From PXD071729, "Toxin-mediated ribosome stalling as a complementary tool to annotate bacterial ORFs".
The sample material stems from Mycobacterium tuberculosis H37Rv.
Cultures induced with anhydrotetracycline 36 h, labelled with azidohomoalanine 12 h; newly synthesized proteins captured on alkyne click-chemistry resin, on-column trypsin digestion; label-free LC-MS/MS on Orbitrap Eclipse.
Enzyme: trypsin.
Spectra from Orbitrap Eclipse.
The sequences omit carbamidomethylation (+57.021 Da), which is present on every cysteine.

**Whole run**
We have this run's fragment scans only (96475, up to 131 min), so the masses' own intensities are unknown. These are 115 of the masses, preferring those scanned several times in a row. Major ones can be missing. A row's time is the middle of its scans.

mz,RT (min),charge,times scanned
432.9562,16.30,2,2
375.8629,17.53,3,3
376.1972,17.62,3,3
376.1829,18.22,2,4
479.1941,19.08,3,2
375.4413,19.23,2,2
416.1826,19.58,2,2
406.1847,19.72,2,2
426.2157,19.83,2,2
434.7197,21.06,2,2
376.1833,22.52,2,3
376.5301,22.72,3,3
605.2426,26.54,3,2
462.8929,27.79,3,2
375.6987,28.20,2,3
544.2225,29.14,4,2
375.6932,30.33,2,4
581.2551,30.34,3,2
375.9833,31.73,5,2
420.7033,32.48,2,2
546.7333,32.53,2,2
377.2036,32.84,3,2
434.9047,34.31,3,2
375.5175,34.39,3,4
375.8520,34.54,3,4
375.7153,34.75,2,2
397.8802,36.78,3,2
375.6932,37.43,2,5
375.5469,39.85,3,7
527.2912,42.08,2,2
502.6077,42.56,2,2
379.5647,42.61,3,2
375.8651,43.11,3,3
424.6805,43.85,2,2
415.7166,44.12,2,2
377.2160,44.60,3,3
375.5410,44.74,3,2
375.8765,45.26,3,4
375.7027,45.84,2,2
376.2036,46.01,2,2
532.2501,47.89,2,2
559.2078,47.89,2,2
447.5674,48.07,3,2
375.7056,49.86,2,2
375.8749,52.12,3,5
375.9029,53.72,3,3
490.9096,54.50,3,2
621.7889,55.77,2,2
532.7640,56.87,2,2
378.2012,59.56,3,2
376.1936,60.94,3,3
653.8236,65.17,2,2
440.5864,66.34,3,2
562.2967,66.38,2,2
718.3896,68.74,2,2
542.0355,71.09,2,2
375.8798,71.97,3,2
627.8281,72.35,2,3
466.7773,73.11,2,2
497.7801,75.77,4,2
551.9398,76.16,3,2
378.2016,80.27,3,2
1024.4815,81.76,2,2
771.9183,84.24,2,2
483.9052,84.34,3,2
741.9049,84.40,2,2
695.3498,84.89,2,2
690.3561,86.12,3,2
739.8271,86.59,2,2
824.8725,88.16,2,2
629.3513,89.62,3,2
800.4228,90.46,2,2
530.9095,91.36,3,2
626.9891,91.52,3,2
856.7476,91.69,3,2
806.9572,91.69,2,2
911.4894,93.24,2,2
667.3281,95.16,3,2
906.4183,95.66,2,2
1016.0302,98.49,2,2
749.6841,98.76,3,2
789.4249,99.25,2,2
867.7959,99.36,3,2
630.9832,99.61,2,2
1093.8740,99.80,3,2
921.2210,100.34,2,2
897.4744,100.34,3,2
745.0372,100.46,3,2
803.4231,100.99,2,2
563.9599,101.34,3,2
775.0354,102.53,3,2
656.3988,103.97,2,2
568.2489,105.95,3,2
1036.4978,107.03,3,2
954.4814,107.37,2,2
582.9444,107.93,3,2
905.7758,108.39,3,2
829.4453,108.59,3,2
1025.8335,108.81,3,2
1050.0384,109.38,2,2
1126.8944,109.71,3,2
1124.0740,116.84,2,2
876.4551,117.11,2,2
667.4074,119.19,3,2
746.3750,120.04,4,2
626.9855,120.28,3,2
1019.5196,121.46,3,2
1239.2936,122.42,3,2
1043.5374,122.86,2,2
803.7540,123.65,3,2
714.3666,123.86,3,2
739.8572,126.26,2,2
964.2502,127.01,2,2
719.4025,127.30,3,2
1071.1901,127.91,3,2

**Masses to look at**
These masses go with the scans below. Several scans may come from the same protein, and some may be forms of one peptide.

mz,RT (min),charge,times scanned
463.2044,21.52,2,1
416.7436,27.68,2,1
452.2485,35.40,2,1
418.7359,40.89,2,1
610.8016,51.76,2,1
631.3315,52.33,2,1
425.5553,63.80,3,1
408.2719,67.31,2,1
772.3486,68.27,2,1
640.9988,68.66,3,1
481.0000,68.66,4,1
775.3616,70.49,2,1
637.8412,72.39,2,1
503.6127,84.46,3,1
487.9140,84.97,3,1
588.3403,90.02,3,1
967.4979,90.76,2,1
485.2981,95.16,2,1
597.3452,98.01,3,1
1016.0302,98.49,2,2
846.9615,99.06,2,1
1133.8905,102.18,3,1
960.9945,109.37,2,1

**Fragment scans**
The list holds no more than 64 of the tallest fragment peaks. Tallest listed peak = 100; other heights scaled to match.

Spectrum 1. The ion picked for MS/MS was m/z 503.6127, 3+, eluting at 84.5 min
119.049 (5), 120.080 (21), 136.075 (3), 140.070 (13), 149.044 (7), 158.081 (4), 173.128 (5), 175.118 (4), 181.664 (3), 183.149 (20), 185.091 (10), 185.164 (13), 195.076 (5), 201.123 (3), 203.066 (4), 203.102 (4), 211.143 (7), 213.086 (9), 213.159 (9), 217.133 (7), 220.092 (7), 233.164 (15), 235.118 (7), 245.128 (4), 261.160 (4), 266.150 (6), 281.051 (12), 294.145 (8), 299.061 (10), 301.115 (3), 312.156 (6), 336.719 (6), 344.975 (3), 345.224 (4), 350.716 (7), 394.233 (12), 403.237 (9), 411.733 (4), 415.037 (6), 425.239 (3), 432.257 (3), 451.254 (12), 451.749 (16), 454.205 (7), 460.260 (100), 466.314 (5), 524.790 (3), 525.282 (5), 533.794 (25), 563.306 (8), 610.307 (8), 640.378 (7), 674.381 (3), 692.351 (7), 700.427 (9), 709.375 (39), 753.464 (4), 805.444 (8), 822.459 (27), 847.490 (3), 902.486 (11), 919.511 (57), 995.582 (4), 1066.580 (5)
What each peak is:
120.080: F immonium
173.128: TV-CO internal
183.149: PI-CO internal
185.164: VL-CO internal
201.123: TV internal
203.066: y(2)-NH3
203.102: a(2)
211.143: PI internal
213.086: b(2)-H2O
213.159: VL internal
217.133: FP-CO internal
220.092: y(2)
233.164: LF-CO internal
235.118: PH internal
245.128: FP internal
261.160: LF internal
312.156: b(3)-H2O
411.733: y(7)^2
425.239: b(4)-H2O
451.254: y(8)-H2O^2
451.749: y(8)-NH3^2
454.205: y(4)
460.260: y(8)^2
466.314: PIVR internal
524.790: y(9)-H2O^2
525.282: y(9)-NH3^2
533.794: y(9)^2
610.307: y(5)
692.351: y(6)-NH3
700.427: PIVRPH internal
709.375: y(6)
822.459: y(7)
902.486: y(8)-NH3
919.511: y(8)
1066.580: y(9)
Top hit: ETVLFPIVRPHSN
Confidence in the match: 99%
From: Lysine--tRNA ligase 1 (lysS1, P9WFU9)

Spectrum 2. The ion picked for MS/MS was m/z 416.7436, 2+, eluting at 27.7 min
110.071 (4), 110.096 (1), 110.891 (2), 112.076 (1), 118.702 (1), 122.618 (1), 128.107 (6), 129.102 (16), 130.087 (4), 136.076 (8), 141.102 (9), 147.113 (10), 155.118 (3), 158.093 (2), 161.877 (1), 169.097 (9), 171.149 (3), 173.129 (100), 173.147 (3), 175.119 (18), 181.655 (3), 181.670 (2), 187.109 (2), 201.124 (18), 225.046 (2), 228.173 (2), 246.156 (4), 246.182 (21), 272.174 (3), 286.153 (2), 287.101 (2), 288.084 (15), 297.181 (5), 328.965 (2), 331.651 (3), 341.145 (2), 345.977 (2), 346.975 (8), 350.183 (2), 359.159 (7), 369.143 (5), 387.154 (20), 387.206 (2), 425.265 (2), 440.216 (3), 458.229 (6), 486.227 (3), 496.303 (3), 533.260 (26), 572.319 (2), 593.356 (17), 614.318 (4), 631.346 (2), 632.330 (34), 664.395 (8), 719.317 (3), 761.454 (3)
What each peak is:
110.071: H immonium
141.102: a(2)
158.093: y(1)-NH3
169.097: b(2)
175.119: y(1)
297.181: y(5)^2
425.265: y(3)
496.303: y(4)
593.356: y(5)
664.395: y(6)
761.454: y(7)
Top hit: APAPALHR
Confidence in the match: 99%
From: DNA repair protein RecO (recO, P9WHI5)

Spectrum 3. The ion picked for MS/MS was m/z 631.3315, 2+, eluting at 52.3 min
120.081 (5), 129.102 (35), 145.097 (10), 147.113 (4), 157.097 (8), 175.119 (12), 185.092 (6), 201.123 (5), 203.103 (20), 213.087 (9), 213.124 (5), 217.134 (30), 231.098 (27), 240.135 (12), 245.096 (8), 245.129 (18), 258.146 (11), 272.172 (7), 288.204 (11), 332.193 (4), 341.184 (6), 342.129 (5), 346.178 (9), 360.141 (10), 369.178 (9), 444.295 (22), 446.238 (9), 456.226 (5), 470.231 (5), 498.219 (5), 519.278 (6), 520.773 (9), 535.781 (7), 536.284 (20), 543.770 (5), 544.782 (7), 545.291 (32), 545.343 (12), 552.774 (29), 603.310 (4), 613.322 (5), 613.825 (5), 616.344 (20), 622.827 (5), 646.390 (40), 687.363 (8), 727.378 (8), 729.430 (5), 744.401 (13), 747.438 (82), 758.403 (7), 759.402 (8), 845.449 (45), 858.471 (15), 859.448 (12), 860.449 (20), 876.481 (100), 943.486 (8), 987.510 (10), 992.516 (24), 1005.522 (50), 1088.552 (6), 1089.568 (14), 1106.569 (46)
What each peak is:
120.081: F immonium
129.102: y(1)-H2O
145.097: a(2)
147.113: y(1)
201.123: y(2)-NH3
332.193: y(3)
346.178: PFT internal
446.238: y(4)
536.284: y(10)-H2O^2
545.291: y(10)^2
616.344: y(6)
727.378: y(7)-NH3
744.401: y(7)
845.449: y(8)
992.516: y(9)
1089.568: y(10)
Top hit: TAPFTQAVNNAK
Confidence in the match: 99%
From: UPF0603 protein Rv2345 (Rv2345, P9WFJ5)
Probably mixed in: GVTEETTTGVLR, 2+, precursor 631.83. Ions: b(2) 157.097, y(1) 175.119, b(3) 258.146, y(2) 288.204, y(4) 444.295, y(5) 545.343, y(6) 646.390, y(7) 747.438, y(8) 876.481, y(9) 1005.522, b(11) 1088.552, y(10) 1106.569

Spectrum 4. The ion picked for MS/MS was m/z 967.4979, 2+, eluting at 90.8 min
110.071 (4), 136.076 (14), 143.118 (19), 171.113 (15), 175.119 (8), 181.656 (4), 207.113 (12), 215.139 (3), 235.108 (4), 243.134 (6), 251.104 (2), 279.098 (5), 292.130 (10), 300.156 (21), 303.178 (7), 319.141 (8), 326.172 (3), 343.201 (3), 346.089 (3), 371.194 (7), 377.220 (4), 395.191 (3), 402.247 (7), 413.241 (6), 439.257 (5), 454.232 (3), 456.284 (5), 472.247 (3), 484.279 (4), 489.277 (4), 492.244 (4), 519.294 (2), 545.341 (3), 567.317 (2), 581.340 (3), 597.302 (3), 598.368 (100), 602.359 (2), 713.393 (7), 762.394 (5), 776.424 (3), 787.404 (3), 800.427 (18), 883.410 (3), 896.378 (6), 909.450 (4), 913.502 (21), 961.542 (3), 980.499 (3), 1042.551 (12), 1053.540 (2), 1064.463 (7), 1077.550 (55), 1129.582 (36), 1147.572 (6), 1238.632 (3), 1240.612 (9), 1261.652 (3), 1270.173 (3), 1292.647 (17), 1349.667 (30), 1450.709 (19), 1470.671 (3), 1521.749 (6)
What each peak is:
136.076: Y immonium
143.118: a(2)
171.113: b(2)
175.119: y(1)
215.139: IE-CO internal
243.134: IE internal
251.104: YS internal
300.156: b(3)
303.178: y(2)
402.247: y(3)
413.241: b(4)
456.284: a(5)
484.279: b(5)
567.317: b(6)-H2O
581.340: y(5)-NH3
598.368: y(5)
713.393: y(6)
787.404: b(8)-H2O
800.427: y(7)
913.502: y(8)
1042.551: y(9)
1129.582: y(10)
1292.647: y(11)
1349.667: y(12)
1450.709: y(13)
1521.749: y(14)
Top hit: GIELATGYSELSDPVVQR
Confidence in the match: 99%
From: Lysine--tRNA ligase 1 (lysS1, P9WFU9)
Probably mixed in: YDADDDYPAFCIAAATR, 2+, precursor 967.91. Ions: b(2) 279.098, y(5) 489.277, y(6) 602.359, y(7) 762.394, y(9) 980.499, y(10) 1077.550, y(11) 1240.612, y(13) 1470.671

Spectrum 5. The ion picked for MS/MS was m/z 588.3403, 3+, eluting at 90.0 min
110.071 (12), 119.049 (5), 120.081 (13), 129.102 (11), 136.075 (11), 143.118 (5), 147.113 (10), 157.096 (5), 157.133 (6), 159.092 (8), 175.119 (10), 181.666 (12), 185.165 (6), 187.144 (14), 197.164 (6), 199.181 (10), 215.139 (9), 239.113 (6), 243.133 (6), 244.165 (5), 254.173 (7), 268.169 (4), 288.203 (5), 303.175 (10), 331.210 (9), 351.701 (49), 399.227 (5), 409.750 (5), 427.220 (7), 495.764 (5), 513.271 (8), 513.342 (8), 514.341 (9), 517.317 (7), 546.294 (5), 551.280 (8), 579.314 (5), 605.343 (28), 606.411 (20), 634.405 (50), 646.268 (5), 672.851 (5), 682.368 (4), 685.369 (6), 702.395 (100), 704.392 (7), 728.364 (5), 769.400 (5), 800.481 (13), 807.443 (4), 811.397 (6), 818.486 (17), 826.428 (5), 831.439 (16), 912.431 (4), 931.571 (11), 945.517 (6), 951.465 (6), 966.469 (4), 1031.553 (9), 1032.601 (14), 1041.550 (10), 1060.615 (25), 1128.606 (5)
What each peak is:
136.075: Y immonium
157.133: a(2)
175.119: y(1)
215.139: LE-CO internal
243.133: LE internal
268.169: b(5)^2
288.203: y(2)
303.175: y(5)^2
351.701: y(6)^2
409.750: b(8)^2
427.220: PSLE internal
605.343: y(5)
606.411: a(6)
634.405: b(6)
685.369: y(6)-NH3
702.395: y(6)
800.481: b(8)-H2O
818.486: b(8)
831.439: y(7)
931.571: b(9)
1031.553: y(9)
1060.615: b(10)
1128.606: y(10)
Top hit: LARPPVPSLEPPYGLR selected as M+1
Confidence in the match: 99%
From: Lysine N-acyltransferase MbtK (mbtK, P9WK15)

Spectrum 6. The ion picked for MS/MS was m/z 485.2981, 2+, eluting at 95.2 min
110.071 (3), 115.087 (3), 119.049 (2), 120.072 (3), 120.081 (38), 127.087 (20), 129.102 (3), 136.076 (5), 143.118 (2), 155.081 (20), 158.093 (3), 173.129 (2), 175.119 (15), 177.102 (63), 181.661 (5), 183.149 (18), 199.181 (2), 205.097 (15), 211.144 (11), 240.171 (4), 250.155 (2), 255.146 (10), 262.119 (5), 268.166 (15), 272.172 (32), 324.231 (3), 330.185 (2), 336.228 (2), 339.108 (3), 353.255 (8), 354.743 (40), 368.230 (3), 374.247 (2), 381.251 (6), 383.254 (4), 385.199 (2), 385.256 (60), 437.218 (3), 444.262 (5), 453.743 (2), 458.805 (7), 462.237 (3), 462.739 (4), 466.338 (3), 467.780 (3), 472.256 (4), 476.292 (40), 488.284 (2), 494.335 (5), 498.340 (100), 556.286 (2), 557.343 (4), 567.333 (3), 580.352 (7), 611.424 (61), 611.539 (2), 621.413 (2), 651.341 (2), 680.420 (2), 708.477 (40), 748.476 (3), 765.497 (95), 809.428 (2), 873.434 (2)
What each peak is:
120.081: F immonium
127.087: GP-CO internal
155.081: GP internal
158.093: y(1)-NH3
175.119: y(1)
177.102: a(2)
183.149: PL-CO internal
205.097: b(2)
211.144: PL internal
255.146: y(2)-NH3
262.119: b(3)
268.166: GPL internal
272.172: y(2)
324.231: PLL internal
354.743: y(6)^2
368.230: y(3)-NH3
381.251: GPLL internal
383.254: y(7)^2
385.256: y(3)
444.262: a(5)
472.256: b(5)
476.292: precursor-H2O^2
498.340: y(4)
567.333: b(6)-H2O
611.424: y(5)
680.420: b(7)-H2O
708.477: y(6)
748.476: y(7)-NH3
765.497: y(7)
Top hit: GFGPLLLPR
Confidence in the match: 99%
From: Lysine N-acyltransferase MbtK (mbtK, P9WK15)

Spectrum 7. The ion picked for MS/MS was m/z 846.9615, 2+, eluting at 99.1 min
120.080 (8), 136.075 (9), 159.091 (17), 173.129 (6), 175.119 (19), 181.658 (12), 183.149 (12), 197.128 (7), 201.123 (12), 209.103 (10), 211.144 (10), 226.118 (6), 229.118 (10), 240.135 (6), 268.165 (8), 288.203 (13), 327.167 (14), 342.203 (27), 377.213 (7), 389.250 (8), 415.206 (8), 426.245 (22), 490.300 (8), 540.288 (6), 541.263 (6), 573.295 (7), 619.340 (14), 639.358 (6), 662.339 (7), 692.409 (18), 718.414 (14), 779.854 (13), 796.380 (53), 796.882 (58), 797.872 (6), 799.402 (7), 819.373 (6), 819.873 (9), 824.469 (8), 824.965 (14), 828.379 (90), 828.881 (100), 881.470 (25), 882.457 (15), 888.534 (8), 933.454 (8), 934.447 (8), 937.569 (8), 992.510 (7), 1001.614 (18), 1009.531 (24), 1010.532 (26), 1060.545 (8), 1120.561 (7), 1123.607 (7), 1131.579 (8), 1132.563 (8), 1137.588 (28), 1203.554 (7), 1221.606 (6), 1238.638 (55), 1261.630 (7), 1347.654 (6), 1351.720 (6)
What each peak is:
136.075: Y immonium
175.119: y(1)
201.123: a(2)
229.118: b(2)
342.203: b(3)
377.213: y(3)
490.300: y(4)
619.340: y(5)
718.414: y(6)
881.470: y(7)
992.510: y(8)-NH3
1009.531: y(8)
1010.532: y(8) M+1
1120.561: y(9)-NH3
1137.588: y(9)
1221.606: y(10)-NH3
1238.638: y(10)
1351.720: y(11)
Top hit: LDLLTQQYVELTTR
Confidence in the match: 99%
From: UPF0603 protein Rv2345 (Rv2345, P9WFJ5)

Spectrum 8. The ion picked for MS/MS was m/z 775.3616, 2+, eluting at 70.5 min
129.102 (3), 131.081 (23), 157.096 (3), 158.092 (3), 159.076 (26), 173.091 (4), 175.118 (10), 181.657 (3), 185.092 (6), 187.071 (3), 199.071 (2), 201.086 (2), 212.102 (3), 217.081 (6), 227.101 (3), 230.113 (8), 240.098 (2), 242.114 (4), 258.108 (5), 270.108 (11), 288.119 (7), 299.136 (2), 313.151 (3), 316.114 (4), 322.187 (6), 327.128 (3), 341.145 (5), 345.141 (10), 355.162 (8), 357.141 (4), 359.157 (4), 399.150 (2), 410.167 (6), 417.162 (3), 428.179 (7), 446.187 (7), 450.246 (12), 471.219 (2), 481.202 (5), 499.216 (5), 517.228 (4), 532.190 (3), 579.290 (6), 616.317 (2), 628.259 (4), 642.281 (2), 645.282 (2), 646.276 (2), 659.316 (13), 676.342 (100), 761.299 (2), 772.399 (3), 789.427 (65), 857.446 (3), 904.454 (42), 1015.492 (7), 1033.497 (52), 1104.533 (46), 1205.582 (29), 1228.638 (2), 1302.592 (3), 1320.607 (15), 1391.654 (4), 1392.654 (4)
What each peak is:
131.081: a(2)
158.092: y(1)-NH3
159.076: b(2)
173.091: TA internal
175.118: y(1)
187.071: AD internal
199.071: DT-H2O internal
201.086: AE internal
212.102: b(3)-H2O
217.081: DT internal
227.101: PE internal
230.113: b(3)
240.098: EQ-H2O internal
258.108: EQ internal
270.108: ADT-H2O internal
288.119: ADT internal
316.114: AED internal
322.187: y(2)
327.128: b(4)-H2O
345.141: b(4)
355.162: PEQ internal
359.157: AADT internal
417.162: DTAE internal
428.179: b(5)-H2O
446.187: b(5)
450.246: y(3)
499.216: b(6)-H2O
517.228: b(6)
579.290: y(4)
628.259: b(7)-H2O
659.316: y(5)-NH3
676.342: y(5)
761.299: b(8)
772.399: y(6)-NH3
789.427: y(6)
904.454: y(7)
1015.492: y(8)-H2O
1033.497: y(8)
1104.533: y(9)
1205.582: y(10)
1302.592: y(11)-H2O
1320.607: y(11)
1391.654: y(12)
1392.654: y(12) M+1
Top hit: SAADTAEDLPEQFR
Confidence in the match: 99%
From: Lysine--tRNA ligase 1 (lysS1, P9WFU9)

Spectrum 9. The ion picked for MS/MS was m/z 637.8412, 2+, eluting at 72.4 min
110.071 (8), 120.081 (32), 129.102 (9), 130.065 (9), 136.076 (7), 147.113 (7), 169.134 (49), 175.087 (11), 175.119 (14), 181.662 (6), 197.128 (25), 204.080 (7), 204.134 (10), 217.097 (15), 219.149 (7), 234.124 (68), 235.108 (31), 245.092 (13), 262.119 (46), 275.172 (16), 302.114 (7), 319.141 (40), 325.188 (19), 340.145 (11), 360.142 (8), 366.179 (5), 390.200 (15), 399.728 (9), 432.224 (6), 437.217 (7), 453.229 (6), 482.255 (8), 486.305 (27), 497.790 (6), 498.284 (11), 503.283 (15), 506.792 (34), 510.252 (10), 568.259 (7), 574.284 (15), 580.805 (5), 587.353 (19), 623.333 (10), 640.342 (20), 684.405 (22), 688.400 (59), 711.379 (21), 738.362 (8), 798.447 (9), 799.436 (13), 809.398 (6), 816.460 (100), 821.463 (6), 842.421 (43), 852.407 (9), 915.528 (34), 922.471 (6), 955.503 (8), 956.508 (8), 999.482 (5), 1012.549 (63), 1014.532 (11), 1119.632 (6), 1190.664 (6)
What each peak is:
120.081: F immonium
175.119: y(1)
235.108: a(2)
245.092: b(2)-H2O
325.188: PVQ internal
399.728: y(7)-H2O^2
486.305: y(4)
497.790: y(9)-H2O^2
498.284: y(9)-NH3^2
506.792: y(9)^2
587.353: y(5)
688.400: y(6)
798.447: y(7)-H2O
799.436: y(7)-NH3
816.460: y(7)
915.528: y(8)
Top hit: DFPVQTTPLTR
Confidence in the match: 99%
From: Lysine--tRNA ligase 1 (lysS1, P9WFU9)
Probably mixed in: NFGIMAHIDAGK, 2+, precursor 637.32. Ions: y(1) 147.113, y(2) 204.134, b(2) 262.119, y(3) 275.172, b(3) 319.141, y(4) 390.200, b(4) 432.224, y(5) 503.283, y(6) 640.342, y(7) 711.379, y(8) 842.421, y(9) 955.503

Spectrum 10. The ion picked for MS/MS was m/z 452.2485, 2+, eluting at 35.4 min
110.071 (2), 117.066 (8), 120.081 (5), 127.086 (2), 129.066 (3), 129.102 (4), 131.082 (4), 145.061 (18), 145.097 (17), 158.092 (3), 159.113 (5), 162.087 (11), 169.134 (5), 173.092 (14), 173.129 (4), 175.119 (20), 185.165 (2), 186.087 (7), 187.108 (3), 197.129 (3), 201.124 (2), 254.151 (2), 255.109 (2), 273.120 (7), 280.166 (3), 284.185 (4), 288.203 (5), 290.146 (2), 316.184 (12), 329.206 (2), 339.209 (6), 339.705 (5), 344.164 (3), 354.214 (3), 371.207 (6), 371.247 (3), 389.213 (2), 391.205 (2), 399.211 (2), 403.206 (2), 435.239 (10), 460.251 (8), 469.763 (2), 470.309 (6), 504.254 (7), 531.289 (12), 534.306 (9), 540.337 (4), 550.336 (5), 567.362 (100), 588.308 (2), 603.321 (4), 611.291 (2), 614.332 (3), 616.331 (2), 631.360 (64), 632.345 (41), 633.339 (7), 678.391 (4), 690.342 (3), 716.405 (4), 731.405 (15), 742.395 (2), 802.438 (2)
What each peak is:
145.097: a(2)
158.092: y(1)-NH3
173.092: b(2)
175.119: y(1)
254.151: b(3)-H2O
273.120: y(2)-NH3
290.146: y(2)
371.207: y(3)-H2O
389.213: y(3)
460.251: y(4)
531.289: y(5)
614.332: y(6)-H2O
731.405: y(7)
802.438: y(8)
Top hit: TAVTAAVDR
Confidence in the match: 99%
From: UPF0603 protein Rv2345 (Rv2345, P9WFJ5)
Probably mixed in: SVLVTGGNR, 2+, precursor 451.76. Ions: b(2) 187.108, y(4) 403.206, y(5) 504.254, y(6) 603.321, y(7) 716.405

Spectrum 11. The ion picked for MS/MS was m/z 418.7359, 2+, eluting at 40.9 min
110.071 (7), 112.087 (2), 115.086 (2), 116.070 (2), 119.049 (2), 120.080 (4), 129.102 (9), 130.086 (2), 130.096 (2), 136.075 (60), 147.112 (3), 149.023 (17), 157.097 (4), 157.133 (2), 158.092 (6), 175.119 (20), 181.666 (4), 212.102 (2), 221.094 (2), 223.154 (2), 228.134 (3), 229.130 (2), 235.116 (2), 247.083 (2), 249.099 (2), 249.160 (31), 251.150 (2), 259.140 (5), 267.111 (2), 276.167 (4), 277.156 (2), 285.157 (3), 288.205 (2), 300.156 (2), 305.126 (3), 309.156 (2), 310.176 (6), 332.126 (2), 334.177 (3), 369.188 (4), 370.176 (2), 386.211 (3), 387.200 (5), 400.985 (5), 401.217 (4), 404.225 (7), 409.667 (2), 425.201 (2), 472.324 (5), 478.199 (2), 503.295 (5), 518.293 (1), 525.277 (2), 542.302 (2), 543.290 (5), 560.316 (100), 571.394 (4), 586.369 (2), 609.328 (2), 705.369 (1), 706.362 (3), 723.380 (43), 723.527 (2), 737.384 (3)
What each peak is:
112.087: R-NH3 immonium
129.102: GV-CO internal
136.075: Y immonium
157.097: GV internal
158.092: y(1)-NH3
175.119: y(1)
221.094: YG internal
228.134: VQ internal
249.160: a(2)
276.167: y(2)
277.156: b(2)
285.157: GVQ internal
334.177: b(3)
386.211: y(3)-H2O
387.200: y(3)-NH3
404.225: y(3)
503.295: y(4)
542.302: y(5)-H2O
543.290: b(5)-H2O
560.316: y(5)
705.369: y(6)-H2O
723.380: y(6)
Top hit: LYGVQTR
Confidence in the match: 99%
From: Putative S-adenosyl-L-methionine-dependent methyltransferase Rv1896c (Rv1896c, P9WFH7)

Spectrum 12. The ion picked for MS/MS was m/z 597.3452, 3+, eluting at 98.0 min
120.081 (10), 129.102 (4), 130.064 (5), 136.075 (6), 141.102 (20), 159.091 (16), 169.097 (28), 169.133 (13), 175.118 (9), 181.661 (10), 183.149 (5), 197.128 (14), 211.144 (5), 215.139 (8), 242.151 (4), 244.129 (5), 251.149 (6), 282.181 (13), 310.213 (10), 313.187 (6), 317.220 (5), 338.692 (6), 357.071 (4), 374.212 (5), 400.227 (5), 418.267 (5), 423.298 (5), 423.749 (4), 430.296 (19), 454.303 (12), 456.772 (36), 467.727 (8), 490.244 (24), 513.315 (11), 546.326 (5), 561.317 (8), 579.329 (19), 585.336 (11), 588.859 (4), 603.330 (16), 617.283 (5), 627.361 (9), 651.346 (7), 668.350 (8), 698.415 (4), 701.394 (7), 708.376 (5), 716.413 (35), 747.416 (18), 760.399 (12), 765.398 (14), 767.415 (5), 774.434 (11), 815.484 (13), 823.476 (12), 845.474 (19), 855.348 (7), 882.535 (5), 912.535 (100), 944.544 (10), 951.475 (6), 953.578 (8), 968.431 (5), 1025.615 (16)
What each peak is:
129.102: y(1)-H2O
317.220: y(3)
338.692: b(7)^2
374.212: b(8)^2
418.267: y(4)
423.749: b(9)^2
546.326: y(5)
561.317: b(6)-H2O
579.329: b(6)
747.416: b(8)
774.434: y(7)
845.474: y(8)
944.544: y(9)
Top hit: HAVASLPAVVADIQTGIK
Confidence in the match: 99%
From: UPF0603 protein Rv2345 (Rv2345, P9WFJ5)
Probably mixed in: APLPVLLPSMR, 2+, precursor 597.36. Ions: b(2) 169.097, y(1) 175.118, b(3) 282.181, y(4) 490.244, y(5) 603.330, y(6) 716.413, y(7) 815.484, y(8) 912.535, y(9) 1025.615

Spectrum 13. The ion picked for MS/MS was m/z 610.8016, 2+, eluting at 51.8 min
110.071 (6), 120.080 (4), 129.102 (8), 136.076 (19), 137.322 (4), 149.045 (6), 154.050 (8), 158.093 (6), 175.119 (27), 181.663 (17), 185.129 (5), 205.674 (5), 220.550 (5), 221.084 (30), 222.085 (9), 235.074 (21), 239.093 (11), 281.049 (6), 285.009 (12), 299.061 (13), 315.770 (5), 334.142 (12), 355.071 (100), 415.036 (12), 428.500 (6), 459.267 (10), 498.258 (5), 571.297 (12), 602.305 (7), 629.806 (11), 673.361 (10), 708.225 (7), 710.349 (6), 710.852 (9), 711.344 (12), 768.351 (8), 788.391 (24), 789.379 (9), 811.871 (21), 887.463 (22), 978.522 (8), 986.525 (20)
What each peak is:
158.093: y(1)-NH3
175.119: y(1)
235.074: b(2)
334.142: b(3)
459.267: y(4)
673.361: y(6)
788.391: y(7)
887.463: y(8)
986.525: y(9)
Top hit: SM(ox)VVDVDNAVR
Confidence in the match: 99%
From: UPF0603 protein Rv2345 (Rv2345, P9WFJ5)

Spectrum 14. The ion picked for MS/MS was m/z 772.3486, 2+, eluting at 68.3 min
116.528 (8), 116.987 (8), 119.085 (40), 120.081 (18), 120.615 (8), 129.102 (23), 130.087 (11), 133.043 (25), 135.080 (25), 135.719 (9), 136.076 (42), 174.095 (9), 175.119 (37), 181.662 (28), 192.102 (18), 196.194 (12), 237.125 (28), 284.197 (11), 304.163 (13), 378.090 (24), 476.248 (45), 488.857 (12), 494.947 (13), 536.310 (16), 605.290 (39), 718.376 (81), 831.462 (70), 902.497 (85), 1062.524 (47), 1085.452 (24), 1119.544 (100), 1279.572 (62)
What each peak is:
133.043: C(cam) immonium
136.076: Y immonium
175.119: y(1)
237.125: a(2)
304.163: y(2)
378.090: CGC internal
476.248: y(4)
605.290: y(5)
718.376: y(6)
831.462: y(7)
902.497: y(8)
1062.524: y(9)
1119.544: y(10)
1279.572: y(11)
Top hit: YTCGCAILETAER
Confidence in the match: 99%
From: DNA repair protein RecO (recO, P9WHI5)

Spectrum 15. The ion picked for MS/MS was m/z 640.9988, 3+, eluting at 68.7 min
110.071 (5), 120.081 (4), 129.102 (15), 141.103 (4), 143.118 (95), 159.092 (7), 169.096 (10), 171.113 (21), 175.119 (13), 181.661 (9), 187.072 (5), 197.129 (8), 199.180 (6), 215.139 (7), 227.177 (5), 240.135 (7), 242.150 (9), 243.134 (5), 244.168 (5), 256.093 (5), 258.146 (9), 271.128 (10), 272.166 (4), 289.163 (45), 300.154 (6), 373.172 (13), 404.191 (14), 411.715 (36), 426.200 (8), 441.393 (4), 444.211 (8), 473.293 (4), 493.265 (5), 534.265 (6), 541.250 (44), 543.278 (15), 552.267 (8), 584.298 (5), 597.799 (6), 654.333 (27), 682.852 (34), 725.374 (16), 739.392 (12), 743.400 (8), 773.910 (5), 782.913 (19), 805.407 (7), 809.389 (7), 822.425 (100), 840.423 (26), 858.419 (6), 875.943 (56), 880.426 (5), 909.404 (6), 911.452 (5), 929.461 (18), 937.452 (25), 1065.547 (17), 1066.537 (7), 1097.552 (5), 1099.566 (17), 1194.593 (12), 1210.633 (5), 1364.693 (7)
What each peak is:
110.071: H immonium
141.103: PA-CO internal
143.118: a(2)
169.096: PA internal
171.113: b(2)
175.119: y(1)
187.072: AD internal
215.139: LE-CO internal
240.135: EK-H2O internal
242.150: b(3)
243.134: LE internal
258.146: EK internal
271.128: y(4)^2
289.163: y(2)
300.154: IAD internal
373.172: EKD internal
404.191: y(3)
411.715: y(7)^2
426.200: b(5)-H2O
444.211: b(5)
534.265: PAIHD internal
541.250: y(4)
584.298: y(16)^3
597.799: y(10)^2
654.333: y(5)
682.852: y(12)^2
725.374: y(6)
739.392: y(13)^2
773.910: y(14)-H2O^2
782.913: y(14)^2
822.425: y(7)
840.423: y(15)^2
875.943: y(16)^2
937.452: y(8)
1065.547: y(9)
1099.566: b(11)
1194.593: y(10)
1364.693: y(12)
Top hit: GIADSLGLEKDPAIHDNR
Confidence in the match: 99%
From: Lysine--tRNA ligase 1 (lysS1, P9WFU9)

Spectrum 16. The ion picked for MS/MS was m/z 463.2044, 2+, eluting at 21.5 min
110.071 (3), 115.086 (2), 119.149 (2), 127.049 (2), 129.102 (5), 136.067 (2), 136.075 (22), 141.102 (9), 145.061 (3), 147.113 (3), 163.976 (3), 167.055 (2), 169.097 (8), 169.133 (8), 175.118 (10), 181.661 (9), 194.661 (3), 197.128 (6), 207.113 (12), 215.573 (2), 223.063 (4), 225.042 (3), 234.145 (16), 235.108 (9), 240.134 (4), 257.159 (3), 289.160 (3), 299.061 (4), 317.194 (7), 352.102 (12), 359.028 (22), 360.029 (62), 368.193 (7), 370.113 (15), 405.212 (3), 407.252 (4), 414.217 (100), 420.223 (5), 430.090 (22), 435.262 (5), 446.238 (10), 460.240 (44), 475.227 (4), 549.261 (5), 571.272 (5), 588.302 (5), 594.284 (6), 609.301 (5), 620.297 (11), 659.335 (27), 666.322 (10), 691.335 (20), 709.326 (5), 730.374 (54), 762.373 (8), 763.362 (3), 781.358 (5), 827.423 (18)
What each peak is:
127.049: b(2)-H2O
136.075: Y immonium
145.061: b(2)
175.118: y(1)
317.194: y(3)
446.238: y(4)
609.301: y(5)
666.322: y(6)
781.358: y(7)
Top hit: GSDGYEAAR
Confidence in the match: 90%
From: Probable oxidoreductase (Rv1774, O33177)
Probably mixed in: YAAAEASSR, 2+, precursor 463.22. Ions: b(2) 235.108, y(4) 420.223, y(5) 549.261, y(6) 620.297, y(7) 691.335, y(8) 762.373

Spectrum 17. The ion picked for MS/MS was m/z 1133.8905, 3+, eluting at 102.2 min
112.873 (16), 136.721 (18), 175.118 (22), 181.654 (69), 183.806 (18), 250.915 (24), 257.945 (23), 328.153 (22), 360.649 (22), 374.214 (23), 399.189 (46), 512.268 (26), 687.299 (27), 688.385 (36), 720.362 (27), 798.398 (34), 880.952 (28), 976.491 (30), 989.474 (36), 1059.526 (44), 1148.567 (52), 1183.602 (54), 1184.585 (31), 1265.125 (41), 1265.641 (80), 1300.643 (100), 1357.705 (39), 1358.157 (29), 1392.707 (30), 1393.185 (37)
What each peak is:
175.118: y(1)
328.153: PTE internal
374.214: y(3)
399.189: PTEA internal
512.268: PTEAI internal
687.299: b(7)
688.385: y(6)
798.398: y(15)^2
976.491: y(19)^2
1059.526: y(10)
1183.602: y(24)^2
1265.125: y(25)^2
1300.643: y(26)^2
1392.707: y(28)^2
Top hit: SSNPTEAIAYANAASTLAAHAQSLANADVQSAQR
Confidence in the match: 90%
From: UPF0603 protein Rv2345 (Rv2345, P9WFJ5)

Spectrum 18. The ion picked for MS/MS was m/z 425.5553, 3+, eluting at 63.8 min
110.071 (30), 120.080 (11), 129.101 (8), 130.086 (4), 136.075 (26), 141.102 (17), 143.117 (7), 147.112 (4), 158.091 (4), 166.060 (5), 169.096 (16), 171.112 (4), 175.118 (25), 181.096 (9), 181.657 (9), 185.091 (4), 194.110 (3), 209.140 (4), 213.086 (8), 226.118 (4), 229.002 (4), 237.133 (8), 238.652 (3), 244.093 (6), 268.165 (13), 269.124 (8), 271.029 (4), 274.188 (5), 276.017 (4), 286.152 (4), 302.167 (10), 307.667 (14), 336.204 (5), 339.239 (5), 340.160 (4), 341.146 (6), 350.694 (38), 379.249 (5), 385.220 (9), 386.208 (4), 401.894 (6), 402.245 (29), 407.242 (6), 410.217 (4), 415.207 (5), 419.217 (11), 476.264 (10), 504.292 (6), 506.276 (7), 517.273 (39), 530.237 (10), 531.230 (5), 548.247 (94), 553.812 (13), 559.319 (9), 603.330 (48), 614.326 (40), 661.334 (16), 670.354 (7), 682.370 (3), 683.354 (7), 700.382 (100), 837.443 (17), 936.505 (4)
What each peak is:
120.080: F immonium
158.091: y(1)-NH3
175.118: y(1)
269.124: b(2)-NH3
274.188: y(2)
286.152: b(2)
307.667: y(5)^2
341.146: PDQ internal
385.220: y(3)-NH3
402.245: y(3)
415.207: b(3)-H2O
517.273: y(4)
530.237: b(4)-H2O
548.247: b(4)
614.326: y(5)
661.334: b(5)
Top hit: ERFDLPDQVR
Confidence in the match: 99%
From: Lysine N-acyltransferase MbtK (mbtK, P9WK15)
Probably mixed in: APAVVHPPSMLR, 3+, precursor 425.57. Ions: b(2) 169.096, y(4) 506.276, y(5) 603.330, y(6) 700.382, y(7) 837.443, y(8) 936.505

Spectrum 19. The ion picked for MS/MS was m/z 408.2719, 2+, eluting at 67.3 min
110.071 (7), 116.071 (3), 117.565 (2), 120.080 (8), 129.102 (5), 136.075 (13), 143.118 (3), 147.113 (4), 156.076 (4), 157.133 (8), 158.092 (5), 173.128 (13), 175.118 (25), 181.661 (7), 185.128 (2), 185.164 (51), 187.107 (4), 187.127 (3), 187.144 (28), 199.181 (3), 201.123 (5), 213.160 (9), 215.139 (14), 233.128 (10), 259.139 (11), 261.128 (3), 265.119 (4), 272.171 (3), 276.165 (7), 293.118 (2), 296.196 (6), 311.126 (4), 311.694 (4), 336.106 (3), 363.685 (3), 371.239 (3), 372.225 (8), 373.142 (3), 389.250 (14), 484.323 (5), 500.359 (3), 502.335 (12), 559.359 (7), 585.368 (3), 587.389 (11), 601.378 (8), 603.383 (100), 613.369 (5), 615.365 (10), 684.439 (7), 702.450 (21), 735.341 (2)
What each peak is:
158.092: y(1)-NH3
173.128: VT-CO internal
175.118: y(1)
185.164: a(2)
187.144: TL-CO internal
201.123: VT internal
213.160: b(2)
215.139: TL internal
259.139: y(2)-NH3
276.165: y(2)
296.196: b(3)-H2O
371.239: y(3)-H2O
372.225: y(3)-NH3
389.250: y(3)
484.323: y(4)-H2O
502.335: y(4)
585.368: y(5)-H2O
603.383: y(5)
684.439: y(6)-H2O
702.450: y(6)
Top hit: IVTLLTR
Confidence in the match: 99%
From: DNA repair protein RecO (recO, P9WHI5)

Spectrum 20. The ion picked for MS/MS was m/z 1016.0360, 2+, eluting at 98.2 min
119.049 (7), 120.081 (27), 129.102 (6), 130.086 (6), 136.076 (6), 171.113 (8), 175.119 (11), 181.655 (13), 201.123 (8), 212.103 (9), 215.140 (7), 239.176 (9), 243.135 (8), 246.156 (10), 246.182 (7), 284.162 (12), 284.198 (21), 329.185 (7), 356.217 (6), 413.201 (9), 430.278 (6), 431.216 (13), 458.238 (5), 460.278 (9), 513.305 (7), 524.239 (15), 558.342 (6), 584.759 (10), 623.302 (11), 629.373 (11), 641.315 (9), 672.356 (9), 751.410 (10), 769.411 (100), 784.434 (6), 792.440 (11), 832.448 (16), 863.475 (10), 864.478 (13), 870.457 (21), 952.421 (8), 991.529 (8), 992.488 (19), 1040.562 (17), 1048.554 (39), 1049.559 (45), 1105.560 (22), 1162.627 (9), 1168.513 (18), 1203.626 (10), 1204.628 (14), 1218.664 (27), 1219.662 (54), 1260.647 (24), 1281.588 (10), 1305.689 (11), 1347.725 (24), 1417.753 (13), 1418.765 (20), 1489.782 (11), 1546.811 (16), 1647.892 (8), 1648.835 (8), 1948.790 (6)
What each peak is:
129.102: y(1)-H2O
130.086: y(1)-NH3
136.076: Y immonium
246.182: y(2)
284.162: b(3)-H2O
356.217: LEL internal
413.201: b(4)-H2O
431.216: b(4)
460.278: y(4)
524.239: PPDVD internal
623.302: PPDVDV internal
672.356: b(6)
769.411: y(7)
870.457: y(8)
1040.562: y(10)
1203.626: y(11)
1204.628: y(11) M+1
1260.647: y(12)
Top hit: STLELQVGYGLTPPDVDVK
Confidence in the match: 99%
From: Putative S-adenosyl-L-methionine-dependent methyltransferase Rv1896c (Rv1896c, P9WFH7)
Probably mixed in: VAIVTGAAQGIGQAYAQALAR, 2+, precursor 1015.07. Ions: b(2) 171.113, y(1) 175.119, y(2) 246.156, b(3) 284.198, y(4) 430.278, y(6) 629.373, y(7) 792.440, y(8) 863.475, y(9) 991.529, y(10) 1048.554, y(12) 1218.664, y(14) 1417.753

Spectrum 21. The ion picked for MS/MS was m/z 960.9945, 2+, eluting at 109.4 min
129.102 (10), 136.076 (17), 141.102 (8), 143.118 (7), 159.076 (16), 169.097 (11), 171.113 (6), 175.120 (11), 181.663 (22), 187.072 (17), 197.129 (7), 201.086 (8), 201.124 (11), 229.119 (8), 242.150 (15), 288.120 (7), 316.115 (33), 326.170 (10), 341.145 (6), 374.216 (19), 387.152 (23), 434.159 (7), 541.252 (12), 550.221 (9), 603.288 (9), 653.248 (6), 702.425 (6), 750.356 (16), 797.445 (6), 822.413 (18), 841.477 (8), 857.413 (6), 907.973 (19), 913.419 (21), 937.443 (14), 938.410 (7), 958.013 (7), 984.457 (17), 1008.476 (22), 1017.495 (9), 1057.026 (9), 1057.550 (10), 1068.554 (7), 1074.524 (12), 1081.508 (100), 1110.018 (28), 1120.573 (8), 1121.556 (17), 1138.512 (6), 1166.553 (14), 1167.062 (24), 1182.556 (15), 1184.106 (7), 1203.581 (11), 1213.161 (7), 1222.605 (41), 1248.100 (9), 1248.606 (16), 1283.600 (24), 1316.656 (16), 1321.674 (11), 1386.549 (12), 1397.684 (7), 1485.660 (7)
The same neutral mass as scan 15, at another charge, but 41 min later. Shared peaks include scan 15's b(2), b(3), y(1), y(4), y(7) and y(8).
What each peak is:
143.118: a(2)
171.113: b(2)
175.120: y(1)
242.150: b(3)
541.252: y(4)
822.413: y(7)
937.443: y(8)
Top hit: GIADSLGLEKDPAIHDNR
Confidence in the match: 90%
From: Lysine--tRNA ligase 1 (lysS1, P9WFU9)
Probably mixed in: DLFGPAVTLADGGFDISAR, 2+, precursor 961.49. Ions: b(2) 229.119, y(10) 1008.476, y(11) 1121.556, y(12) 1222.605, y(13) 1321.674

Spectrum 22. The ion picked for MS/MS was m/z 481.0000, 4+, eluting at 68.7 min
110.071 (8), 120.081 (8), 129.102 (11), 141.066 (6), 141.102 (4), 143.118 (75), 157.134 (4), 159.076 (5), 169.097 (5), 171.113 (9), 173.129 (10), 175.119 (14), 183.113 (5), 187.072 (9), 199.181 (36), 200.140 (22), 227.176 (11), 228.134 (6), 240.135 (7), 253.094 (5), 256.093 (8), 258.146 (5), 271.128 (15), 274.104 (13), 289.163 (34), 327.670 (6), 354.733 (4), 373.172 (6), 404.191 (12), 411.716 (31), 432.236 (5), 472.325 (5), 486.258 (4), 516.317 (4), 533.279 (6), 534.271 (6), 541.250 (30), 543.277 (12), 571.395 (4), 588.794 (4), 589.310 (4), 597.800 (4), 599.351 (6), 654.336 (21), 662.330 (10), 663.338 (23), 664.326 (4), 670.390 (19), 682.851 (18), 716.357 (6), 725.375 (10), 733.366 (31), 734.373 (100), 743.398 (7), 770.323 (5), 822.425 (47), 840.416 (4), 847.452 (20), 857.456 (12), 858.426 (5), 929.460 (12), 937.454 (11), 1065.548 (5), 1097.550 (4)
The same neutral mass as scan 21, at another charge, but 41 min earlier. The peaks in common include that scan's b(2), y(1), y(4), y(7) and y(8).
What each peak is:
110.071: H immonium
141.102: PA-CO internal
143.118: a(2)
159.076: AD-CO internal
169.097: PA internal
171.113: b(2)
175.119: y(1)
187.072: AD internal
240.135: EK-H2O internal
253.094: HD internal
256.093: ADS-H2O internal
258.146: EK internal
271.128: y(4)^2
274.104: ADS internal
289.163: y(2)
327.670: y(5)^2
373.172: EKD internal
404.191: y(3)
411.716: y(7)^2
486.258: LEKD internal
533.279: y(9)^2
534.271: PAIHD internal
541.250: y(4)
588.794: y(10)-H2O^2
597.800: y(10)^2
654.336: y(5)
682.851: y(12)^2
725.375: y(6)
822.425: y(7)
840.416: y(15)^2
937.454: y(8)
1065.548: y(9)
Top hit: GIADSLGLEKDPAIHDNR
Confidence in the match: 99%
From: Lysine--tRNA ligase 1 (lysS1, P9WFU9)

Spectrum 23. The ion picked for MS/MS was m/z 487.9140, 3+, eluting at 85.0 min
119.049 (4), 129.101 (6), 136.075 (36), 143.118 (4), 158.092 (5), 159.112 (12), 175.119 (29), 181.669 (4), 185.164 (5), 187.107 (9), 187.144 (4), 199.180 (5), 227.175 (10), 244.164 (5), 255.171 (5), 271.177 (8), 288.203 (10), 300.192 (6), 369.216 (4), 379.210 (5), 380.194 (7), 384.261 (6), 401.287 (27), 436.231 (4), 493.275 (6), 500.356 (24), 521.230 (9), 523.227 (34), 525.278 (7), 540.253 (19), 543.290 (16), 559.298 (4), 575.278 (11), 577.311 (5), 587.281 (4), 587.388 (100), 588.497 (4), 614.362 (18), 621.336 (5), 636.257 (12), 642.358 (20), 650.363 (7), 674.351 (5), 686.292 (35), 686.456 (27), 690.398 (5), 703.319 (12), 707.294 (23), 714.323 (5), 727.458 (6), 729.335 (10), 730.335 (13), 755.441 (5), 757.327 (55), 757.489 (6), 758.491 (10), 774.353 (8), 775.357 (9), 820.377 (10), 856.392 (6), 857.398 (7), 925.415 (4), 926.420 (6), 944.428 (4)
What each peak is:
158.092: y(1)-NH3
175.119: y(1)
369.216: b(7)-H2O^2
521.230: y(3)
525.278: b(5)-H2O
543.290: b(5)
614.362: a(6)
636.257: y(4)
642.358: b(6)
707.294: y(5)
755.441: b(7)
820.377: y(6)
Top hit: RGELSVLADCWR
Confidence in the match: 99%
From: Lysine--tRNA ligase 1 (lysS1, P9WFU9)

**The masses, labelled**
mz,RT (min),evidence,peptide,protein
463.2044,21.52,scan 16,GSDGYEAAR,Probable oxidoreductase (O33177)
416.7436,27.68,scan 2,APAPALHR,recO
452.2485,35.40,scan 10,TAVTAAVDR,Rv2345
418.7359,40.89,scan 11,LYGVQTR,Rv1896c
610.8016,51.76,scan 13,SM(ox)VVDVDNAVR,Rv2345
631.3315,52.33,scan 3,TAPFTQAVNNAK,Rv2345
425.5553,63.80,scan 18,ERFDLPDQVR,mbtK
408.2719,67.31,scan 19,IVTLLTR,recO
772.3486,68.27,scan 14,YTCGCAILETAER,recO
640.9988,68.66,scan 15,GIADSLGLEKDPAIHDNR,lysS1
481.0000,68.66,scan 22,GIADSLGLEKDPAIHDNR,lysS1
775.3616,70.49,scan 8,SAADTAEDLPEQFR,lysS1
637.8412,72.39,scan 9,DFPVQTTPLTR,lysS1
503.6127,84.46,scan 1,ETVLFPIVRPHSN,lysS1
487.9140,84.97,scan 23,RGELSVLADCWR,lysS1
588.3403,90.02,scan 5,LARPPVPSLEPPYGLR selected as M+1,mbtK
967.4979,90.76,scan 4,GIELATGYSELSDPVVQR,lysS1
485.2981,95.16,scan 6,GFGPLLLPR,mbtK
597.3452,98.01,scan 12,HAVASLPAVVADIQTGIK,Rv2345
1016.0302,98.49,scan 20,STLELQVGYGLTPPDVDVK,Rv1896c
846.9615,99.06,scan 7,LDLLTQQYVELTTR,Rv2345
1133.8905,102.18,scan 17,SSNPTEAIAYANAASTLAAHAQSLANADVQSAQR,Rv2345
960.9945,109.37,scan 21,GIADSLGLEKDPAIHDNR,lysS1

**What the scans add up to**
- Scans 1, 4, 8, 9, 15, 21, 22 and 23: 6 peptides of Lysine--tRNA ligase 1 (lysS1, P9WFU9). These scans cover residues 2-15, 128-139, 347-364, 392-402, 420-437 and 493-505 of its 505 residues.
- Scans 2, 14 and 19: 3 peptides of DNA repair protein RecO (recO, P9WHI5). These scans cover residues 22-28, 90-102 and 109-116 of its 265 residues.
- Scans 3, 7, 10, 12, 13 and 17: 6 peptides of UPF0603 protein Rv2345 (Rv2345, P9WFJ5). These scans cover residues 49-57, 222-232, 250-261, 324-337, 426-443 and 566-599 of its 660 residues.
- Scans 5, 6 and 18: 3 peptides of Lysine N-acyltransferase MbtK (mbtK, P9WK15). These scans cover residues 20-29, 31-46 and 142-150 of its 210 residues.
- Scans 11 and 20: 2 peptides of Putative S-adenosyl-L-methionine-dependent methyltransferase Rv1896c (Rv1896c, P9WFH7). These scans cover residues 80-86 and 270-288 of its 303 residues.